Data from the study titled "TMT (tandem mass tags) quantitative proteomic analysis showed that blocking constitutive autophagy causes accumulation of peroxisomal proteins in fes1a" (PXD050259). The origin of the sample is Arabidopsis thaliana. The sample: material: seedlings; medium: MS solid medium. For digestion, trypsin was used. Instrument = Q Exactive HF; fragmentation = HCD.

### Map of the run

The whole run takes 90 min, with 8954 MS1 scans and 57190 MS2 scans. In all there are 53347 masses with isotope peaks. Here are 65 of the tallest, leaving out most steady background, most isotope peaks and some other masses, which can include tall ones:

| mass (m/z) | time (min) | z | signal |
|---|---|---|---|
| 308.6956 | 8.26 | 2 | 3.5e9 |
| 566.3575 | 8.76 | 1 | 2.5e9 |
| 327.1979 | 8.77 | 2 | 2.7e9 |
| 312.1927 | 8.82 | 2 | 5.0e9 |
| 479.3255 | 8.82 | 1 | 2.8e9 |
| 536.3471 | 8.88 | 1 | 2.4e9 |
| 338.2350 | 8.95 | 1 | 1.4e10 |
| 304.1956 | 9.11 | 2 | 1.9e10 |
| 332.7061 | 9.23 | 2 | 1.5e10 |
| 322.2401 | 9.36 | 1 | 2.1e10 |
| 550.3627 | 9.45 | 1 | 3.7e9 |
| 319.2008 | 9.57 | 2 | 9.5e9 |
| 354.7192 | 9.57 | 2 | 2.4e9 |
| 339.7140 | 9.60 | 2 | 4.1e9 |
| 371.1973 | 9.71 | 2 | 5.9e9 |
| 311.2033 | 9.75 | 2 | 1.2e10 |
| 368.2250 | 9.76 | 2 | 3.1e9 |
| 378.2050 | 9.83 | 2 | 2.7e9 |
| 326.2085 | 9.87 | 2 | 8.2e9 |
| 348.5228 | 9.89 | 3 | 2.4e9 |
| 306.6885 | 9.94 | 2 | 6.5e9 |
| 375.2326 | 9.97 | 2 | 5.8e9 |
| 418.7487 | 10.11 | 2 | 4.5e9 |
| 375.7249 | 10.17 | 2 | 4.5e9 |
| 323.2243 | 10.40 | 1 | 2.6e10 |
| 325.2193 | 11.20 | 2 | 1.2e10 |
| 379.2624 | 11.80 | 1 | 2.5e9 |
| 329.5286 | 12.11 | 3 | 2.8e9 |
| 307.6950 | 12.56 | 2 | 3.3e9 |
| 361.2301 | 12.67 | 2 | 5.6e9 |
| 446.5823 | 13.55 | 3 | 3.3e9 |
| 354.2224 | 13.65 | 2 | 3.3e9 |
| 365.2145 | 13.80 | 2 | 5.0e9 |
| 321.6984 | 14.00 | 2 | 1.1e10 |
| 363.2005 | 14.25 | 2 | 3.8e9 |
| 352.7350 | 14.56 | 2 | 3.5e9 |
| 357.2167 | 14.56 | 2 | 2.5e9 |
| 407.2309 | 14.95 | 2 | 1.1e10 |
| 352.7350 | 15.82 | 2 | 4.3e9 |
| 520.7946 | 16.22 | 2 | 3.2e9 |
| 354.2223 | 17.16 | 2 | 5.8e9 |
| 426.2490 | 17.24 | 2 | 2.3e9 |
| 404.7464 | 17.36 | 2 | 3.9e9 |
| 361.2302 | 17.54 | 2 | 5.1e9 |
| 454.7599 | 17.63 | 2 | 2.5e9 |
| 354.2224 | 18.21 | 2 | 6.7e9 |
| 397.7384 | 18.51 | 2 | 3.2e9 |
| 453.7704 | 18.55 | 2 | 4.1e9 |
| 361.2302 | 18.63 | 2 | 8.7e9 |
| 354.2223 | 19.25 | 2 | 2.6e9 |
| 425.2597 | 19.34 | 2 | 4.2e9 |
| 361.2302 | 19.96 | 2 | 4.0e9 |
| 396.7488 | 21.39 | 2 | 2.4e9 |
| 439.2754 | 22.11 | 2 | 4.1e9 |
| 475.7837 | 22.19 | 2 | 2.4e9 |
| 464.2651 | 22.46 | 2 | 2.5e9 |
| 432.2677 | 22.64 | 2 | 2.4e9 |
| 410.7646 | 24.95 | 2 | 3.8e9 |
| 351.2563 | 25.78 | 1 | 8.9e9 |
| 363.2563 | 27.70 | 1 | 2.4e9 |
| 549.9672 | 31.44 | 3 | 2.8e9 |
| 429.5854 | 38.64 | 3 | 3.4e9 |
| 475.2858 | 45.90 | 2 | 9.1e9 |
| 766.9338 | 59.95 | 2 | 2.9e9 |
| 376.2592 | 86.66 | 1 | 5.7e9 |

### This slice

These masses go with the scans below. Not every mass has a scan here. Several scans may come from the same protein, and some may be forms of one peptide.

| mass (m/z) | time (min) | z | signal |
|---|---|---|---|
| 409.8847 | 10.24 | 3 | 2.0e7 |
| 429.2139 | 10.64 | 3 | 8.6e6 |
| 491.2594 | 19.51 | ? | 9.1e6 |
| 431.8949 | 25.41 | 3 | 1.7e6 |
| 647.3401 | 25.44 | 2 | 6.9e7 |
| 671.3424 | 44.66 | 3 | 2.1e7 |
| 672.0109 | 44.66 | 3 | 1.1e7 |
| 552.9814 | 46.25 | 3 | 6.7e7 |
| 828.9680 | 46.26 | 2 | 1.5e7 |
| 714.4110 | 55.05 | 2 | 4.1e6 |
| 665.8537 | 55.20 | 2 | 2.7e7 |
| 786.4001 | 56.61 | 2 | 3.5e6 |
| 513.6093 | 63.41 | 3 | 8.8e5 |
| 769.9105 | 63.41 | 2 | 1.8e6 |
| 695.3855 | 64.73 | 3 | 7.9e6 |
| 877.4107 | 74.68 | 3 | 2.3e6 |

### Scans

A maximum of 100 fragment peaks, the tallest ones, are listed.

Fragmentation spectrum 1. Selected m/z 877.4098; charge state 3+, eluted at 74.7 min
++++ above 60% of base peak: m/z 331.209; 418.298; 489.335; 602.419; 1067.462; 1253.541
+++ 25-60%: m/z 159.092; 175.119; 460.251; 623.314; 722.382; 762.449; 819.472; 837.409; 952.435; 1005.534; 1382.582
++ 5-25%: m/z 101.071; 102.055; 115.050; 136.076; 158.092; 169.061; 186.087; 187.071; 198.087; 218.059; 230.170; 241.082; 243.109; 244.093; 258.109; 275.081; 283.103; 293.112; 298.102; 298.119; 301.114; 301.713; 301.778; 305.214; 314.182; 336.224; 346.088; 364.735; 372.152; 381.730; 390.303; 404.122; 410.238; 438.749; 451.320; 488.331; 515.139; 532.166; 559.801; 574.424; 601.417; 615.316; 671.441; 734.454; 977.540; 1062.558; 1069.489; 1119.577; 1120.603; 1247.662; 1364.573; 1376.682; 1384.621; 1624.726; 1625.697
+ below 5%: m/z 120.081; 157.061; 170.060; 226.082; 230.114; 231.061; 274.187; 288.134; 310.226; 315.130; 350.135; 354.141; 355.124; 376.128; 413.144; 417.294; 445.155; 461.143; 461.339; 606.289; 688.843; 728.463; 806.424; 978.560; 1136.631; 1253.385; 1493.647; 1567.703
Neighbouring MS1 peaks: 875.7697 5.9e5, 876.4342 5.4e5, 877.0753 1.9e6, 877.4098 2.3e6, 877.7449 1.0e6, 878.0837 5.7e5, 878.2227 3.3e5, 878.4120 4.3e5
ID: [TMTpro]-LALC[Carbamidomethyl]GGEGGQEWDDDVYEGVR at M+1 [confident]
Matched peaks: 175.119 y1+ | 274.187 y2+ | 331.209 y3+ | 460.251 y4+ | 623.314 y5+ | 722.382 y6+ | 837.409 y7+ | 952.435 y8+ | 1067.462 y9+ | 1253.541 y10+ | 1382.582 y11+ | 418.298 b1+ | 489.335 b2+ | 602.419 b3+ | 762.449 b4+ | 819.472 b5+ | 1005.534 b7+ | 1062.558 b8+ | 1119.577 b9+ | 1376.682 b11+ | 158.092 y1-NH3+ | 314.182 y3-NH3+ | 606.289 y5-NH3+ | 1364.573 y11-H2O+ | 390.303 a1+ | 461.339 a2+ | 574.424 a3+ | 734.454 a4+ | 977.540 a7+ | 115.050 int. GG | 169.061 int. GE-H2O | 186.087 int. GQ | 187.071 int. GE | 218.059 int. C[Carbamidomethyl]G | 226.082 int. GGE-H2O | 230.114 int. QE-CO | 231.061 int. DD | 243.109 int. GGQ | 244.093 int. GGE | 258.109 int. QE | 275.081 int. C[Carbamidomethyl]GG | 293.112 int. YE | 301.114 int. GGEG | 315.130 int. GQE | 346.088 int. DDD | 350.135 int. YEG | 372.152 int. EGGQ | 404.122 int. C[Carbamidomethyl]GGE | 445.155 int. DDDV | 532.166 int. WDDD | 101.071 imm Q | 102.055 imm E | 136.076 imm Y | 159.092 imm W | 305.214 tag ion

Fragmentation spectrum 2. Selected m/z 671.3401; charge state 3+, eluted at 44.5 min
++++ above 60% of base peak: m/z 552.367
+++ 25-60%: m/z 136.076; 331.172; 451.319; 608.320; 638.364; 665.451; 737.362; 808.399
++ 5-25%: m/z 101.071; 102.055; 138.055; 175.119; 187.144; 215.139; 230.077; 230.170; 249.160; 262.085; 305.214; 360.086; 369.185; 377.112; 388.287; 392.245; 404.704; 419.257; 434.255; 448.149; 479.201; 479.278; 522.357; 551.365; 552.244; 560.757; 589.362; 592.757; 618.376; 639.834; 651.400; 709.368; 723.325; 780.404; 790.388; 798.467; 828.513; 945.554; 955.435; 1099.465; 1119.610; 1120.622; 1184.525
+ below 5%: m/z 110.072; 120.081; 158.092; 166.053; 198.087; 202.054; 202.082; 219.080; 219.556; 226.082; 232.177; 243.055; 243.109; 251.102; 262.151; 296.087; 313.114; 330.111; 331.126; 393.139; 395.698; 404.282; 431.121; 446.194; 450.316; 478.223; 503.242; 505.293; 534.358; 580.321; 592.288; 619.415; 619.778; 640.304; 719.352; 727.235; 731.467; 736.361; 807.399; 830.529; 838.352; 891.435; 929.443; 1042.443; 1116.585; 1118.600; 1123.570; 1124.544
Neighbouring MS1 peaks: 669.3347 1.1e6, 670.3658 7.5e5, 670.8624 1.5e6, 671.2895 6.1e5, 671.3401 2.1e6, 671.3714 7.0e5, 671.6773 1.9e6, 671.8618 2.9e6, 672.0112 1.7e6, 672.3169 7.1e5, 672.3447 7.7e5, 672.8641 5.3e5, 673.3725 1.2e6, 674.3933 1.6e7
ID: [TMTpro]-SSEEAM[Oxidation]NDYITK[TMTpro] [confident]
Matched peaks: 451.319 y1+ | 552.367 y2+ | 665.451 y3+ | 828.513 y4+ | 392.245 b1+ | 479.278 b2+ | 608.320 b3+ | 737.362 b4+ | 808.399 b5+ | 955.435 b6+ | 534.358 y2-H2O+ | 719.352 b4-H2O+ | 790.388 b5-H2O+ | 891.435 b6-CH4SO+ | 580.321 a3+ | 709.368 a4+ | 780.404 a5+ | 187.144 int. IT-CO | 202.082 int. ND-CO | 215.139 int. IT | 219.080 int. AM[Oxidation] | 230.077 int. ND | 262.085 int. M[Oxidation]N | 377.112 int. M[Oxidation]ND | 393.139 int. NDY | 448.149 int. AM[Oxidation]ND | 102.055 imm E | 136.076 imm Y | 305.214 tag ion

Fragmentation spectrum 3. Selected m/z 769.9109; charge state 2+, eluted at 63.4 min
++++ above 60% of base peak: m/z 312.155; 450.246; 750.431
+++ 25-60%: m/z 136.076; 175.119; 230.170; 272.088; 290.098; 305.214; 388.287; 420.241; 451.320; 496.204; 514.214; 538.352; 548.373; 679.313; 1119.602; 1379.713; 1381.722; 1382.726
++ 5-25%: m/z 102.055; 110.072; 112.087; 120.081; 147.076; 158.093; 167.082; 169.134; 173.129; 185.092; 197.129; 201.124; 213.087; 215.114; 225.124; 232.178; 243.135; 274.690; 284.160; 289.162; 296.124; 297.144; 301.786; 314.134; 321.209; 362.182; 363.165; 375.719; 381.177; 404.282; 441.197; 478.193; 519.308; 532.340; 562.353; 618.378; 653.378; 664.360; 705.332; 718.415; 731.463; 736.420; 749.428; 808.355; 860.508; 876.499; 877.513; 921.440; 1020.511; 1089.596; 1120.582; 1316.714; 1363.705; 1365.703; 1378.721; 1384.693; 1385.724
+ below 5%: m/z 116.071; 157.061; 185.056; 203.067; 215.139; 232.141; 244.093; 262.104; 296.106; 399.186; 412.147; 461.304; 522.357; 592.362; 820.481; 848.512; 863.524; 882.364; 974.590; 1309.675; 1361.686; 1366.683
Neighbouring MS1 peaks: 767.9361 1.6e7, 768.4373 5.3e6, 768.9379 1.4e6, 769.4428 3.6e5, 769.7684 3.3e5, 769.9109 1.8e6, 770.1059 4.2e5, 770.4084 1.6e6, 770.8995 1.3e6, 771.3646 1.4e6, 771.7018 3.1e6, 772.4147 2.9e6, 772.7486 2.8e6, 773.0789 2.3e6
ID: [TMTpro]-DVVLEGGDAFGR [confident]
Matched peaks: 175.119 y1+ | 232.141 y2+ | 450.246 y4+ | 679.313 y7+ | 808.355 y8+ | 921.440 y9+ | 1020.511 y10+ | 420.241 b1+ | 519.308 b2+ | 618.378 b3+ | 731.463 b4+ | 860.508 b5+ | 158.093 y1-NH3+ | 215.114 y2-NH3+ | 362.182 y3-NH3+ | 244.093 int. EGG | 102.055 imm E | 112.087 imm R-NH3 | 120.081 imm F | 305.214 tag ion

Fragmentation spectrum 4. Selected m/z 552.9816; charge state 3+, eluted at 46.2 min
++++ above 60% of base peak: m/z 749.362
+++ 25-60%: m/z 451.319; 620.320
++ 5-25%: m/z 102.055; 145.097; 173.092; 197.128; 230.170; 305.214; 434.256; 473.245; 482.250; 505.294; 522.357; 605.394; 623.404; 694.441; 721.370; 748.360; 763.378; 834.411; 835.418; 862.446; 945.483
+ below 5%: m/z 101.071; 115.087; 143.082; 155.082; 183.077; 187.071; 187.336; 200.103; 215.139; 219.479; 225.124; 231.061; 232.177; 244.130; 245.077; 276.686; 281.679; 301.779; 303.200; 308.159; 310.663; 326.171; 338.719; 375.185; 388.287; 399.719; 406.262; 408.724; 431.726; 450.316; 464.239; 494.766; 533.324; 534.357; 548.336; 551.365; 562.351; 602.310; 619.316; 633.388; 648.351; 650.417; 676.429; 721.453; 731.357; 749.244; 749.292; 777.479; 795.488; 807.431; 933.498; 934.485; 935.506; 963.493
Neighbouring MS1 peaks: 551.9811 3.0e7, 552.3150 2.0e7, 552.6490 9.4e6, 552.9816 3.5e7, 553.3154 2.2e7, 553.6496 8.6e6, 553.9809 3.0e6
ID: [TMTpro]-EADEITAATK[TMTpro] [confident]
Matched peaks: 451.319 y1+ | 276.686 y2++ | 623.404 y3+ | 694.441 y4+ | 795.488 y5+ | 434.256 b1+ | 505.294 b2+ | 620.320 b3+ | 749.362 b4+ | 862.446 b5+ | 963.493 b6+ | 534.357 y2-H2O+ | 605.394 y3-H2O+ | 303.200 y3-H2O++ | 676.429 y4-H2O+ | 338.719 y4-H2O++ | 777.479 y5-H2O+ | 602.310 b3-H2O+ | 731.357 b4-H2O+ | 945.483 b6-H2O+ | 406.262 a1+ | 721.370 a4+ | 115.087 int. AA-CO | 143.082 int. AA | 145.097 int. TA-CO | 155.082 int. TA-H2O | 173.092 int. TA | 187.071 int. AD | 197.128 int. IT-H2O | 215.139 int. IT | 244.130 int. TAA | 245.077 int. DE | 102.055 imm E | 305.214 tag ion
Probable co-eluting peptide: [TMTpro]-EVDDAVAQAK[TMTpro], 3+, precursor 551.98. Ions: 522.357 y2+ | 533.324 b2+ | 648.351 b3+ | 650.417 y3+ | 721.453 y4+ | 763.378 b4+ | 834.411 b5+

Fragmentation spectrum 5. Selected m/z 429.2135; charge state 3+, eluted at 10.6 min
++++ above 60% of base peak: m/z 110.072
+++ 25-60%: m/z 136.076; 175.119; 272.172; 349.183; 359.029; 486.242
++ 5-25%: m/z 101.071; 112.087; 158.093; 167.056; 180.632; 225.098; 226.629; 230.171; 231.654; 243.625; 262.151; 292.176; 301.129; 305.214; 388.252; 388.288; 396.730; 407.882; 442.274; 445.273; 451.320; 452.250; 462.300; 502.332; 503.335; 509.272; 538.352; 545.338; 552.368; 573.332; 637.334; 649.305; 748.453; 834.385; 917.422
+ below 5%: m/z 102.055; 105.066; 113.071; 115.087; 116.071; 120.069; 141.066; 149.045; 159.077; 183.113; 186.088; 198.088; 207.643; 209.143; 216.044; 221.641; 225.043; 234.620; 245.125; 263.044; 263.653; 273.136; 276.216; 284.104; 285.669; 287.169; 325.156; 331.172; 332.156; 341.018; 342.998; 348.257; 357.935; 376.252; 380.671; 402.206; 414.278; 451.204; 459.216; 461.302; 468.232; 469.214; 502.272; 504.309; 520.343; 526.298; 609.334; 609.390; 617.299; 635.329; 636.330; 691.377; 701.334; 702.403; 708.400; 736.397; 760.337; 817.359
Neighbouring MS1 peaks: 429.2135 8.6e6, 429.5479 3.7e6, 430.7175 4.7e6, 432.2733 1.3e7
ID: [TMTpro]-M[Oxidation]GQYHSSR [confident]
Matched peaks: 175.119 y1+ | 262.151 y2+ | 349.183 y3+ | 486.242 y4+ | 243.625 y4++ | 649.305 y5+ | 325.156 y5++ | 834.385 y7+ | 452.250 b1+ | 509.272 b2+ | 637.334 b3+ | 158.093 y1-NH3+ | 245.125 y2-NH3+ | 331.172 y3-H2O+ | 332.156 y3-NH3+ | 468.232 y4-H2O+ | 469.214 y4-NH3+ | 234.620 y4-H2O++ | 760.337 y6-NH3+ | 380.671 y6-NH3++ | 817.359 y7-NH3+ | 445.273 b2-CH4SO+ | 573.332 b3-CH4SO+ | 736.397 b4-CH4SO+ | 609.334 a3+ | 407.882 p-CH4SO+++ | 186.088 int. GQ | 225.098 int. HS | 273.136 int. YH-CO | 301.129 int. YH | 101.071 imm Q | 110.072 imm H | 112.087 imm R-NH3 | 136.076 imm Y | 305.214 tag ion

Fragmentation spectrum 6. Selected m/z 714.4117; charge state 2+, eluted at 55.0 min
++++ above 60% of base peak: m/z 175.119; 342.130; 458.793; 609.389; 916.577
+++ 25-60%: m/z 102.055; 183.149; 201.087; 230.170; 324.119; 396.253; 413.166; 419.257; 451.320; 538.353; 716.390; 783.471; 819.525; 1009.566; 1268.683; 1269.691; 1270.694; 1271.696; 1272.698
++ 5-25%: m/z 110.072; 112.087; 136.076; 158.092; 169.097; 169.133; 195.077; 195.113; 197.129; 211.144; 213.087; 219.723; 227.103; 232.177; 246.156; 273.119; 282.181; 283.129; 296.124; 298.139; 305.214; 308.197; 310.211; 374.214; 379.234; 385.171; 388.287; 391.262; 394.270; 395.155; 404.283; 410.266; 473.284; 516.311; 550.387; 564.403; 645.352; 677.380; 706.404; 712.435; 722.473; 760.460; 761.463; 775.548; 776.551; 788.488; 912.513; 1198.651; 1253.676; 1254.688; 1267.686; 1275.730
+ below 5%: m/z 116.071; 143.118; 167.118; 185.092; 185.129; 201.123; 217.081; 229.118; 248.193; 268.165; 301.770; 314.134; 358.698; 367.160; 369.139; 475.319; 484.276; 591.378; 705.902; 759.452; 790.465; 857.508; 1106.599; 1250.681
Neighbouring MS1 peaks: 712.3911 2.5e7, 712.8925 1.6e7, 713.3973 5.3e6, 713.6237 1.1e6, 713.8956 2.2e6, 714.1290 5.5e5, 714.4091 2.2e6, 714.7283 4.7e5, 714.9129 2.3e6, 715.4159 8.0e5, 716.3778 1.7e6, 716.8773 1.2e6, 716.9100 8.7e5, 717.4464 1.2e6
ID: [TMTpro]-NPEAPVLLDR [confident]
Matched peaks: 175.119 y1+ | 308.197 y5++ | 712.435 y6+ | 783.471 y7+ | 1009.566 y9+ | 419.257 b1+ | 516.311 b2+ | 645.352 b3+ | 716.390 b4+ | 912.513 b6+ | 158.092 y1-NH3+ | 273.119 y2-NH3+ | 391.262 a1+ | 705.902 p-NH3++ | 102.055 imm E | 112.087 imm R-NH3 | 305.214 tag ion | 706.404 p-NH3++ isotope

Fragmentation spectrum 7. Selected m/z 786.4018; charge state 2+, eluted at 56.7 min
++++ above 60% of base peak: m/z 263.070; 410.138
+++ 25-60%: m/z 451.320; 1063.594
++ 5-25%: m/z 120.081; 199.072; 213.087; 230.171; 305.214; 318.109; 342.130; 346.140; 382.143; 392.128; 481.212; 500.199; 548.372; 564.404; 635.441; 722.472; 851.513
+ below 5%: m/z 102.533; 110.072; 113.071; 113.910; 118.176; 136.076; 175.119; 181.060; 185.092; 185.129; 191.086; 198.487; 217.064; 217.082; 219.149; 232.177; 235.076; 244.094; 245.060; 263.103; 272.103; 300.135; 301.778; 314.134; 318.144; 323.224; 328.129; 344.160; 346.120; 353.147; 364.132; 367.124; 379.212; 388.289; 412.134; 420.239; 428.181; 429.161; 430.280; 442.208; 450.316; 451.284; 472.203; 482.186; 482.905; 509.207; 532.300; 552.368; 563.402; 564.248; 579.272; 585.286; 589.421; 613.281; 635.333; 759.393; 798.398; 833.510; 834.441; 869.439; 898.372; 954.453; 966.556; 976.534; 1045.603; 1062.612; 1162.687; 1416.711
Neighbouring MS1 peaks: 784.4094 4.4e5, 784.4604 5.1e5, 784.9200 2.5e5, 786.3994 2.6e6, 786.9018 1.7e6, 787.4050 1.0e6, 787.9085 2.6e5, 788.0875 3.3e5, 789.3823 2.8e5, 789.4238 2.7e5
ID: M[Oxidation]DFVPDESAIK[TMTpro] [confident]
Matched peaks: 451.320 y1+ | 564.404 y2+ | 635.441 y3+ | 722.472 y4+ | 851.513 y5+ | 1063.594 y7+ | 532.300 y7++ | 263.070 b2+ | 410.138 b3+ | 509.207 b4+ | 833.510 y5-H2O+ | 199.072 b2-CH4SO+ | 245.060 b2-H2O+ | 346.140 b3-CH4SO+ | 392.128 b3-H2O+ | 235.076 a2+ | 382.143 a3+ | 481.212 a4+ | 185.092 int. PD-CO | 185.129 int. AI | 213.087 int. PD | 217.082 int. ES | 263.103 int. DF | 342.130 int. PDE | 429.161 int. PDES | 500.199 int. PDESA | 613.281 int. PDESAI | 120.081 imm F | 305.214 tag ion

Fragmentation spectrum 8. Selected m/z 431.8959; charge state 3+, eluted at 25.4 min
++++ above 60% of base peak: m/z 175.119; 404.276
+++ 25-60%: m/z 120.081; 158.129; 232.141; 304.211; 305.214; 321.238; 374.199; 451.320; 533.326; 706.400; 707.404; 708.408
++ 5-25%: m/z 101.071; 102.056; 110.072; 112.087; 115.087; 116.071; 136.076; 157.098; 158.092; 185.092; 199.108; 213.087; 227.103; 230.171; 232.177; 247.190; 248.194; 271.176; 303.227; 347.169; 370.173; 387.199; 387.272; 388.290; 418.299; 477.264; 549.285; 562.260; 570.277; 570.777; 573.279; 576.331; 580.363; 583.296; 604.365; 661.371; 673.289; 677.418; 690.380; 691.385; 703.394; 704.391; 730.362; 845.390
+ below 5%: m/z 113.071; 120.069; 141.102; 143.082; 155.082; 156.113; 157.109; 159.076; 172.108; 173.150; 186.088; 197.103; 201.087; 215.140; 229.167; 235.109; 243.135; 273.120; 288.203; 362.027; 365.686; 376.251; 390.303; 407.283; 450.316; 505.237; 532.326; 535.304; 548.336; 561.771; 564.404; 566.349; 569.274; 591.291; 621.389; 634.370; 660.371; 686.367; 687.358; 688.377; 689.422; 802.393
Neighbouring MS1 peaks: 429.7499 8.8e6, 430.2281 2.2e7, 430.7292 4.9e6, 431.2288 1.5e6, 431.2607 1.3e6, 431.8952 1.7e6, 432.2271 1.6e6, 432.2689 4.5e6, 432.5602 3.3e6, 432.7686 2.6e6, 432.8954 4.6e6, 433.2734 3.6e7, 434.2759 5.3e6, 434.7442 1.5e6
ID: [TMTpro]-LDAQGGTDGR [confident]
Matched peaks: 175.119 y1+ | 232.141 y2+ | 347.169 y3+ | 505.237 y5+ | 562.260 y6+ | 418.299 b1+ | 533.326 b2+ | 604.365 b3+ | 157.109 y1-H2O+ | 158.092 y1-NH3+ | 273.120 y6-NH3++ | 673.289 y7-NH3+ | 390.303 a1+ | 101.071 imm Q | 112.087 imm R-NH3 | 305.214 tag ion

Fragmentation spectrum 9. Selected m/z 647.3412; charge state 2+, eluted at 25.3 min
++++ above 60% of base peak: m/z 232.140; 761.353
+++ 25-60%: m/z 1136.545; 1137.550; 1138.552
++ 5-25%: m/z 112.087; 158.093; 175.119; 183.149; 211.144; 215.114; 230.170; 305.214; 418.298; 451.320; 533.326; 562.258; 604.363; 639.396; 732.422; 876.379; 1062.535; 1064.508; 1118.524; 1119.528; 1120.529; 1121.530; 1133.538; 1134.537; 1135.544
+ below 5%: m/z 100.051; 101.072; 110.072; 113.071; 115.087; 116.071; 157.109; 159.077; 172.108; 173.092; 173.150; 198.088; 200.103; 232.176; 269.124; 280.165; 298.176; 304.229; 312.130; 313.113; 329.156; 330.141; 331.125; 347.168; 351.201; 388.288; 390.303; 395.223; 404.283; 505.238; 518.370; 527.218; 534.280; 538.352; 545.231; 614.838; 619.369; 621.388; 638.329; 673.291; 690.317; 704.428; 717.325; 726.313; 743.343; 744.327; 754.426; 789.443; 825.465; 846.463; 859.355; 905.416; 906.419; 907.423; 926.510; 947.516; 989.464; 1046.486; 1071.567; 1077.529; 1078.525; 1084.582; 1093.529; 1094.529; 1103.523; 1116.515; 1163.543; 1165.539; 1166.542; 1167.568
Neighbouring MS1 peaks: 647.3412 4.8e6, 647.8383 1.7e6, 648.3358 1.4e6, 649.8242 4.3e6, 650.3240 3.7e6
The same neutral mass as scan 8, at another charge and at about the same time. The peaks in common include that scan's b1+, b2+, b3+, y1+, y2+, y3+, y5+ and y6+.
ID: [TMTpro]-LDAQGGTDGR [confident]
Matched peaks: 175.119 y1+ | 232.140 y2+ | 347.168 y3+ | 505.238 y5+ | 562.258 y6+ | 690.317 y7+ | 761.353 y8+ | 876.379 y9+ | 418.298 b1+ | 533.326 b2+ | 604.363 b3+ | 732.422 b4+ | 789.443 b5+ | 846.463 b6+ | 947.516 b7+ | 1062.535 b8+ | 157.109 y1-H2O+ | 158.093 y1-NH3+ | 215.114 y2-NH3+ | 329.156 y3-H2O+ | 330.141 y3-NH3+ | 545.231 y6-NH3+ | 673.291 y7-NH3+ | 743.343 y8-H2O+ | 744.327 y8-NH3+ | 859.355 y9-NH3+ | 390.303 a1+ | 704.428 a4+ | 638.329 p-H2O++ | 159.077 int. GT | 172.108 int. AQ-CO | 200.103 int. AQ | 331.125 int. GGTD | 101.072 imm Q | 112.087 imm R-NH3 | 305.214 tag ion

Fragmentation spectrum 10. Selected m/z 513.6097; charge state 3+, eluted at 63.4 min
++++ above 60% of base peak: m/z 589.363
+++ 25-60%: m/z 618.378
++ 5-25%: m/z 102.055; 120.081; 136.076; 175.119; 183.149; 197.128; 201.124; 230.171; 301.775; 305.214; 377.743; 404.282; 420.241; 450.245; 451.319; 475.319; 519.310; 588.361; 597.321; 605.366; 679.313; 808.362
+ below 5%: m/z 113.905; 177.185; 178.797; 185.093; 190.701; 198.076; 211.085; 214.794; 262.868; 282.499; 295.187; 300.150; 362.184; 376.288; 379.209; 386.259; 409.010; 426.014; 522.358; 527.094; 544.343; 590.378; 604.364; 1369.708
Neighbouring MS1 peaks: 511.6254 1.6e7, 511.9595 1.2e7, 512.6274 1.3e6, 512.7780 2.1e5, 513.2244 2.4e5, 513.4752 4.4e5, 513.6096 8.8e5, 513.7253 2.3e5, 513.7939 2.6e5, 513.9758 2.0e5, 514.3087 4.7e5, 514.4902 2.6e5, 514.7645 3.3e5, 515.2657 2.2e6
The same neutral mass as scan 3, in a different charge state and at about the same time. The peaks in common include scan 3's b1+, b2+, b3+, y1+, y4+, y7+ and y8+.
ID: [TMTpro]-DVVLEGGDAFGR [confident]
Matched peaks: 175.119 y1+ | 379.209 y3+ | 450.245 y4+ | 679.313 y7+ | 808.362 y8+ | 420.241 b1+ | 519.310 b2+ | 618.378 b3+ | 362.184 y3-NH3+ | 590.378 a3+ | 102.055 imm E | 120.081 imm F | 305.214 tag ion

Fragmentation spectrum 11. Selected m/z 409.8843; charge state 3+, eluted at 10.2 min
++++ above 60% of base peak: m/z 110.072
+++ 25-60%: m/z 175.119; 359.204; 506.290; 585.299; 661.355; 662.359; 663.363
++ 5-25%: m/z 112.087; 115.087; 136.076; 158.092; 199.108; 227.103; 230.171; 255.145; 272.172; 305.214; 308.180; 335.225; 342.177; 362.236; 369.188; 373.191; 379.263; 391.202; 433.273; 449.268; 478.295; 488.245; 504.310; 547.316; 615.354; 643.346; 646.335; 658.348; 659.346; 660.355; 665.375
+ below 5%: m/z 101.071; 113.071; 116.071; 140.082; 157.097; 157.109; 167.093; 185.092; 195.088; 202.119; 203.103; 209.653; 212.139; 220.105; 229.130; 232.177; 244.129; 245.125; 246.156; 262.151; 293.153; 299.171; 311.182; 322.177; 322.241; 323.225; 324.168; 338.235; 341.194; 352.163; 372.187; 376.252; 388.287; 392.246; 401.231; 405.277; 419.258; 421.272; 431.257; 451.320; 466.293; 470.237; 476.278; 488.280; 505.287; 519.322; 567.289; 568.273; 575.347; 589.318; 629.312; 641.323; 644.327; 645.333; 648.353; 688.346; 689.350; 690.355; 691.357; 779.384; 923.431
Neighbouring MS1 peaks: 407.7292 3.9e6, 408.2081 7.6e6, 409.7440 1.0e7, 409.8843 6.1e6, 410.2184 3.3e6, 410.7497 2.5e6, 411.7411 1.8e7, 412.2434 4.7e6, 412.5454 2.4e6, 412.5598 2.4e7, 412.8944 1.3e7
ID: [TMTpro]-GSGHPEPSR [confident]
Matched peaks: 175.119 y1+ | 262.151 y2+ | 359.204 y3+ | 488.245 y4+ | 585.299 y5+ | 293.153 y5++ | 779.384 y7+ | 362.236 b1+ | 449.268 b2+ | 506.290 b3+ | 643.346 b4+ | 322.177 b4++ | 157.109 y1-H2O+ | 158.092 y1-NH3+ | 245.125 y2-NH3+ | 341.194 y3-H2O+ | 342.177 y3-NH3+ | 470.237 y4-H2O+ | 567.289 y5-H2O+ | 568.273 y5-NH3+ | 431.257 b2-H2O+ | 488.280 b3-H2O+ | 421.272 a2+ | 478.295 a3+ | 615.354 a4+ | 157.097 int. PS-CO | 167.093 int. GH-CO | 185.092 int. PS | 195.088 int. GH | 199.108 int. PE-CO | 227.103 int. PE | 110.072 imm H | 112.087 imm R-NH3 | 305.214 tag ion

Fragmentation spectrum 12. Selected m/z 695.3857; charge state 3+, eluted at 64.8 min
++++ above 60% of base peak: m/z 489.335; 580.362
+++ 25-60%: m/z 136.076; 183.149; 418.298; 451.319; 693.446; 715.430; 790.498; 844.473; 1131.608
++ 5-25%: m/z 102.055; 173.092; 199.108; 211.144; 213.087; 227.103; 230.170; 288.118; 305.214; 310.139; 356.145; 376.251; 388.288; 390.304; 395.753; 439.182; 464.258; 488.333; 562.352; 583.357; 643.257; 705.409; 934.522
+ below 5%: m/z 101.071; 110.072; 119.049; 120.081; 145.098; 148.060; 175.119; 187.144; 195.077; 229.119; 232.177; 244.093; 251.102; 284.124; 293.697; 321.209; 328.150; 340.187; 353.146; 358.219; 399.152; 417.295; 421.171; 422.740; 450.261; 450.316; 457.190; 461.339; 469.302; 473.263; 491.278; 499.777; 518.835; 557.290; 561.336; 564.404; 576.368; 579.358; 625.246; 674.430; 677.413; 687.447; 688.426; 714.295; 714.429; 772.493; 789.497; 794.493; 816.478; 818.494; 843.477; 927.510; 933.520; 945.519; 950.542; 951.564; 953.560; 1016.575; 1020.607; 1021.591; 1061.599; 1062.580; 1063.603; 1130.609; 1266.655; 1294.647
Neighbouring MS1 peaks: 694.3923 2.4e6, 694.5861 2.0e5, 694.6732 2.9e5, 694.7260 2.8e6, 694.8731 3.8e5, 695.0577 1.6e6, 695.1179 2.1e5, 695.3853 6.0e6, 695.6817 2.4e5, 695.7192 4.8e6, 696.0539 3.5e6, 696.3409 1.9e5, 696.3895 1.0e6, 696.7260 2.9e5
ID: [TMTpro]-LAPEETADYPIEK[TMTpro] [confident]
Matched peaks: 451.319 y1+ | 580.362 y2+ | 693.446 y3+ | 790.498 y4+ | 395.753 y4++ | 953.560 y5+ | 418.298 b1+ | 489.335 b2+ | 715.430 b4+ | 844.473 b5+ | 945.519 b6+ | 1294.647 b9+ | 562.352 y2-H2O+ | 772.493 y4-H2O+ | 927.510 b6-H2O+ | 390.304 a1+ | 461.339 a2+ | 816.478 a5+ | 1266.655 a9+ | 145.098 int. TA-CO | 173.092 int. TA | 183.149 int. PI-CO | 199.108 int. PE-CO | 211.144 int. PI | 227.103 int. PE | 288.118 int. TAD | 340.187 int. PIE | 356.145 int. PEE | 457.190 int. PEET | 643.257 int. PEETAD | 102.055 imm E | 136.076 imm Y | 305.214 tag ion
Probable co-eluting peptide: [TMTpro]-AISEIDQPETLEK[TMTpro], 3+, precursor 694.39. Ions: 576.368 b3+ | 705.409 b4+ | 794.493 y4+ | 818.494 b5+ | 933.520 b6+

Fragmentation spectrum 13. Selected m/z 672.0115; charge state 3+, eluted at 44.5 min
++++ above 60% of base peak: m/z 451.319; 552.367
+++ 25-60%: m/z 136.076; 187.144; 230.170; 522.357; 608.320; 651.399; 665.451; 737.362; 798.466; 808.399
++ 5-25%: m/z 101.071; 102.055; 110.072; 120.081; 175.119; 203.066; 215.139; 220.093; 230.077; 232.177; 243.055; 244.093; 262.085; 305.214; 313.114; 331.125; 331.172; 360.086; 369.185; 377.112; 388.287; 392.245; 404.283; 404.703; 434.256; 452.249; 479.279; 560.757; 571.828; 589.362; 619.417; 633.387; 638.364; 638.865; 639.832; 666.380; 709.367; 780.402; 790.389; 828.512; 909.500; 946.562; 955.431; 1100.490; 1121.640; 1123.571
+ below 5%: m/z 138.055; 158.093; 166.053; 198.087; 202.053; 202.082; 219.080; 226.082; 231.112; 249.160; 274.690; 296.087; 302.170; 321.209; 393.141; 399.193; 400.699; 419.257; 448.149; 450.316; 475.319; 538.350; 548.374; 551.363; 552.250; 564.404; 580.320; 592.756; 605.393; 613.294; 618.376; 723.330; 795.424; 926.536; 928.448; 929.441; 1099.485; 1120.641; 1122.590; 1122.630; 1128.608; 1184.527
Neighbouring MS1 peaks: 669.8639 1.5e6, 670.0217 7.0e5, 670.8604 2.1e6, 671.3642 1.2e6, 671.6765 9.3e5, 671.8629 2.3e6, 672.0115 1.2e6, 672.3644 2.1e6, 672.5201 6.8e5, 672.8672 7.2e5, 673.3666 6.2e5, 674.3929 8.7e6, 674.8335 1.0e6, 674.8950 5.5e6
ID: [TMTpro]-SSEEAM[Oxidation]NDYITK[TMTpro] at M+2 [confident]
Matched peaks: 451.319 y1+ | 552.367 y2+ | 665.451 y3+ | 828.512 y4+ | 392.245 b1+ | 479.279 b2+ | 608.320 b3+ | 737.362 b4+ | 808.399 b5+ | 955.431 b6+ | 790.389 b5-H2O+ | 580.320 a3+ | 709.367 a4+ | 780.402 a5+ | 377.112 int. M[Oxidation]ND | 393.141 int. NDY | 448.149 int. AM[Oxidation]ND | 102.055 imm E | 136.076 imm Y | 305.214 tag ion

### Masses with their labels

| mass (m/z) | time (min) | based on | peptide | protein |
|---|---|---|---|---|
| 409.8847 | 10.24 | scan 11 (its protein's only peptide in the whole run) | [TMTpro]-GSGHPEPSR | TRN2 (rests on one peptide) |
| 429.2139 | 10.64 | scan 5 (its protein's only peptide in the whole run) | [TMTpro]-M[Oxidation]GQYHSSR | Uncharacterized protein (A0A5S9XJW3) (rests on one peptide) |
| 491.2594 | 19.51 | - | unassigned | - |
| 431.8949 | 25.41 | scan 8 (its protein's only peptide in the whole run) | [TMTpro]-LDAQGGTDGR | JAL22 (or a close relative) (rests on one peptide) |
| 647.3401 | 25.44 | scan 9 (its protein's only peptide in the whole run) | [TMTpro]-LDAQGGTDGR | JAL22 (or a close relative) (rests on one peptide) |
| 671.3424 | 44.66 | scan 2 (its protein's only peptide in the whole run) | [TMTpro]-SSEEAM[Oxidation]NDYITK[TMTpro] | ACBP6 (rests on one peptide) |
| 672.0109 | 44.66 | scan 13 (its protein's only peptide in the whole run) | [TMTpro]-SSEEAM[Oxidation]NDYITK[TMTpro] at M+2 | ACBP6 (rests on one peptide) |
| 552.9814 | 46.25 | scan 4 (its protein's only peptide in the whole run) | [TMTpro]-EADEITAATK[TMTpro] | ACP2 (or a close relative) (rests on one peptide) |
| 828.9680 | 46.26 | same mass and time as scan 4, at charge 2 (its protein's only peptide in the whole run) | [TMTpro]-EADEITAATK[TMTpro] | ACP2 (or a close relative) (rests on one peptide) |
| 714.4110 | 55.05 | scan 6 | [TMTpro]-NPEAPVLLDR | IGMT4 (or a close relative) |
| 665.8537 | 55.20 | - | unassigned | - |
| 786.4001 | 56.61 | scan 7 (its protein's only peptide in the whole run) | M[Oxidation]DFVPDESAIK[TMTpro] | RPS17A (or a close relative) (rests on one peptide) |
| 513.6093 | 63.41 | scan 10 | [TMTpro]-DVVLEGGDAFGR | IGMT4 (or a close relative) |
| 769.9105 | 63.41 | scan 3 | [TMTpro]-DVVLEGGDAFGR | IGMT4 (or a close relative) |
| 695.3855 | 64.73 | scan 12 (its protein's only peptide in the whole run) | [TMTpro]-LAPEETADYPIEK[TMTpro] | SOT12 (rests on one peptide) |
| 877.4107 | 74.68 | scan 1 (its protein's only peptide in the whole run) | [TMTpro]-LALC[Carbamidomethyl]GGEGGQEWDDDVYEGVR at M+1 | JAL22 (rests on one peptide) |

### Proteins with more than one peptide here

- Scans 1, 8 and 9: 2 peptides of Jacalin-related lectin 22 (JAL22, O80950). These scans cover residues 8-28 and 163-172 of its 458 residues. 1 of the peptides could also come from a close relative.
- Scans 3, 6 and 10: 2 peptides of Indole glucosinolate O-methyltransferase 4 (IGMT4, Q9LPU8). These scans cover residues 80-89 and 155-166 of its 373 residues. Each could also come from a close relative.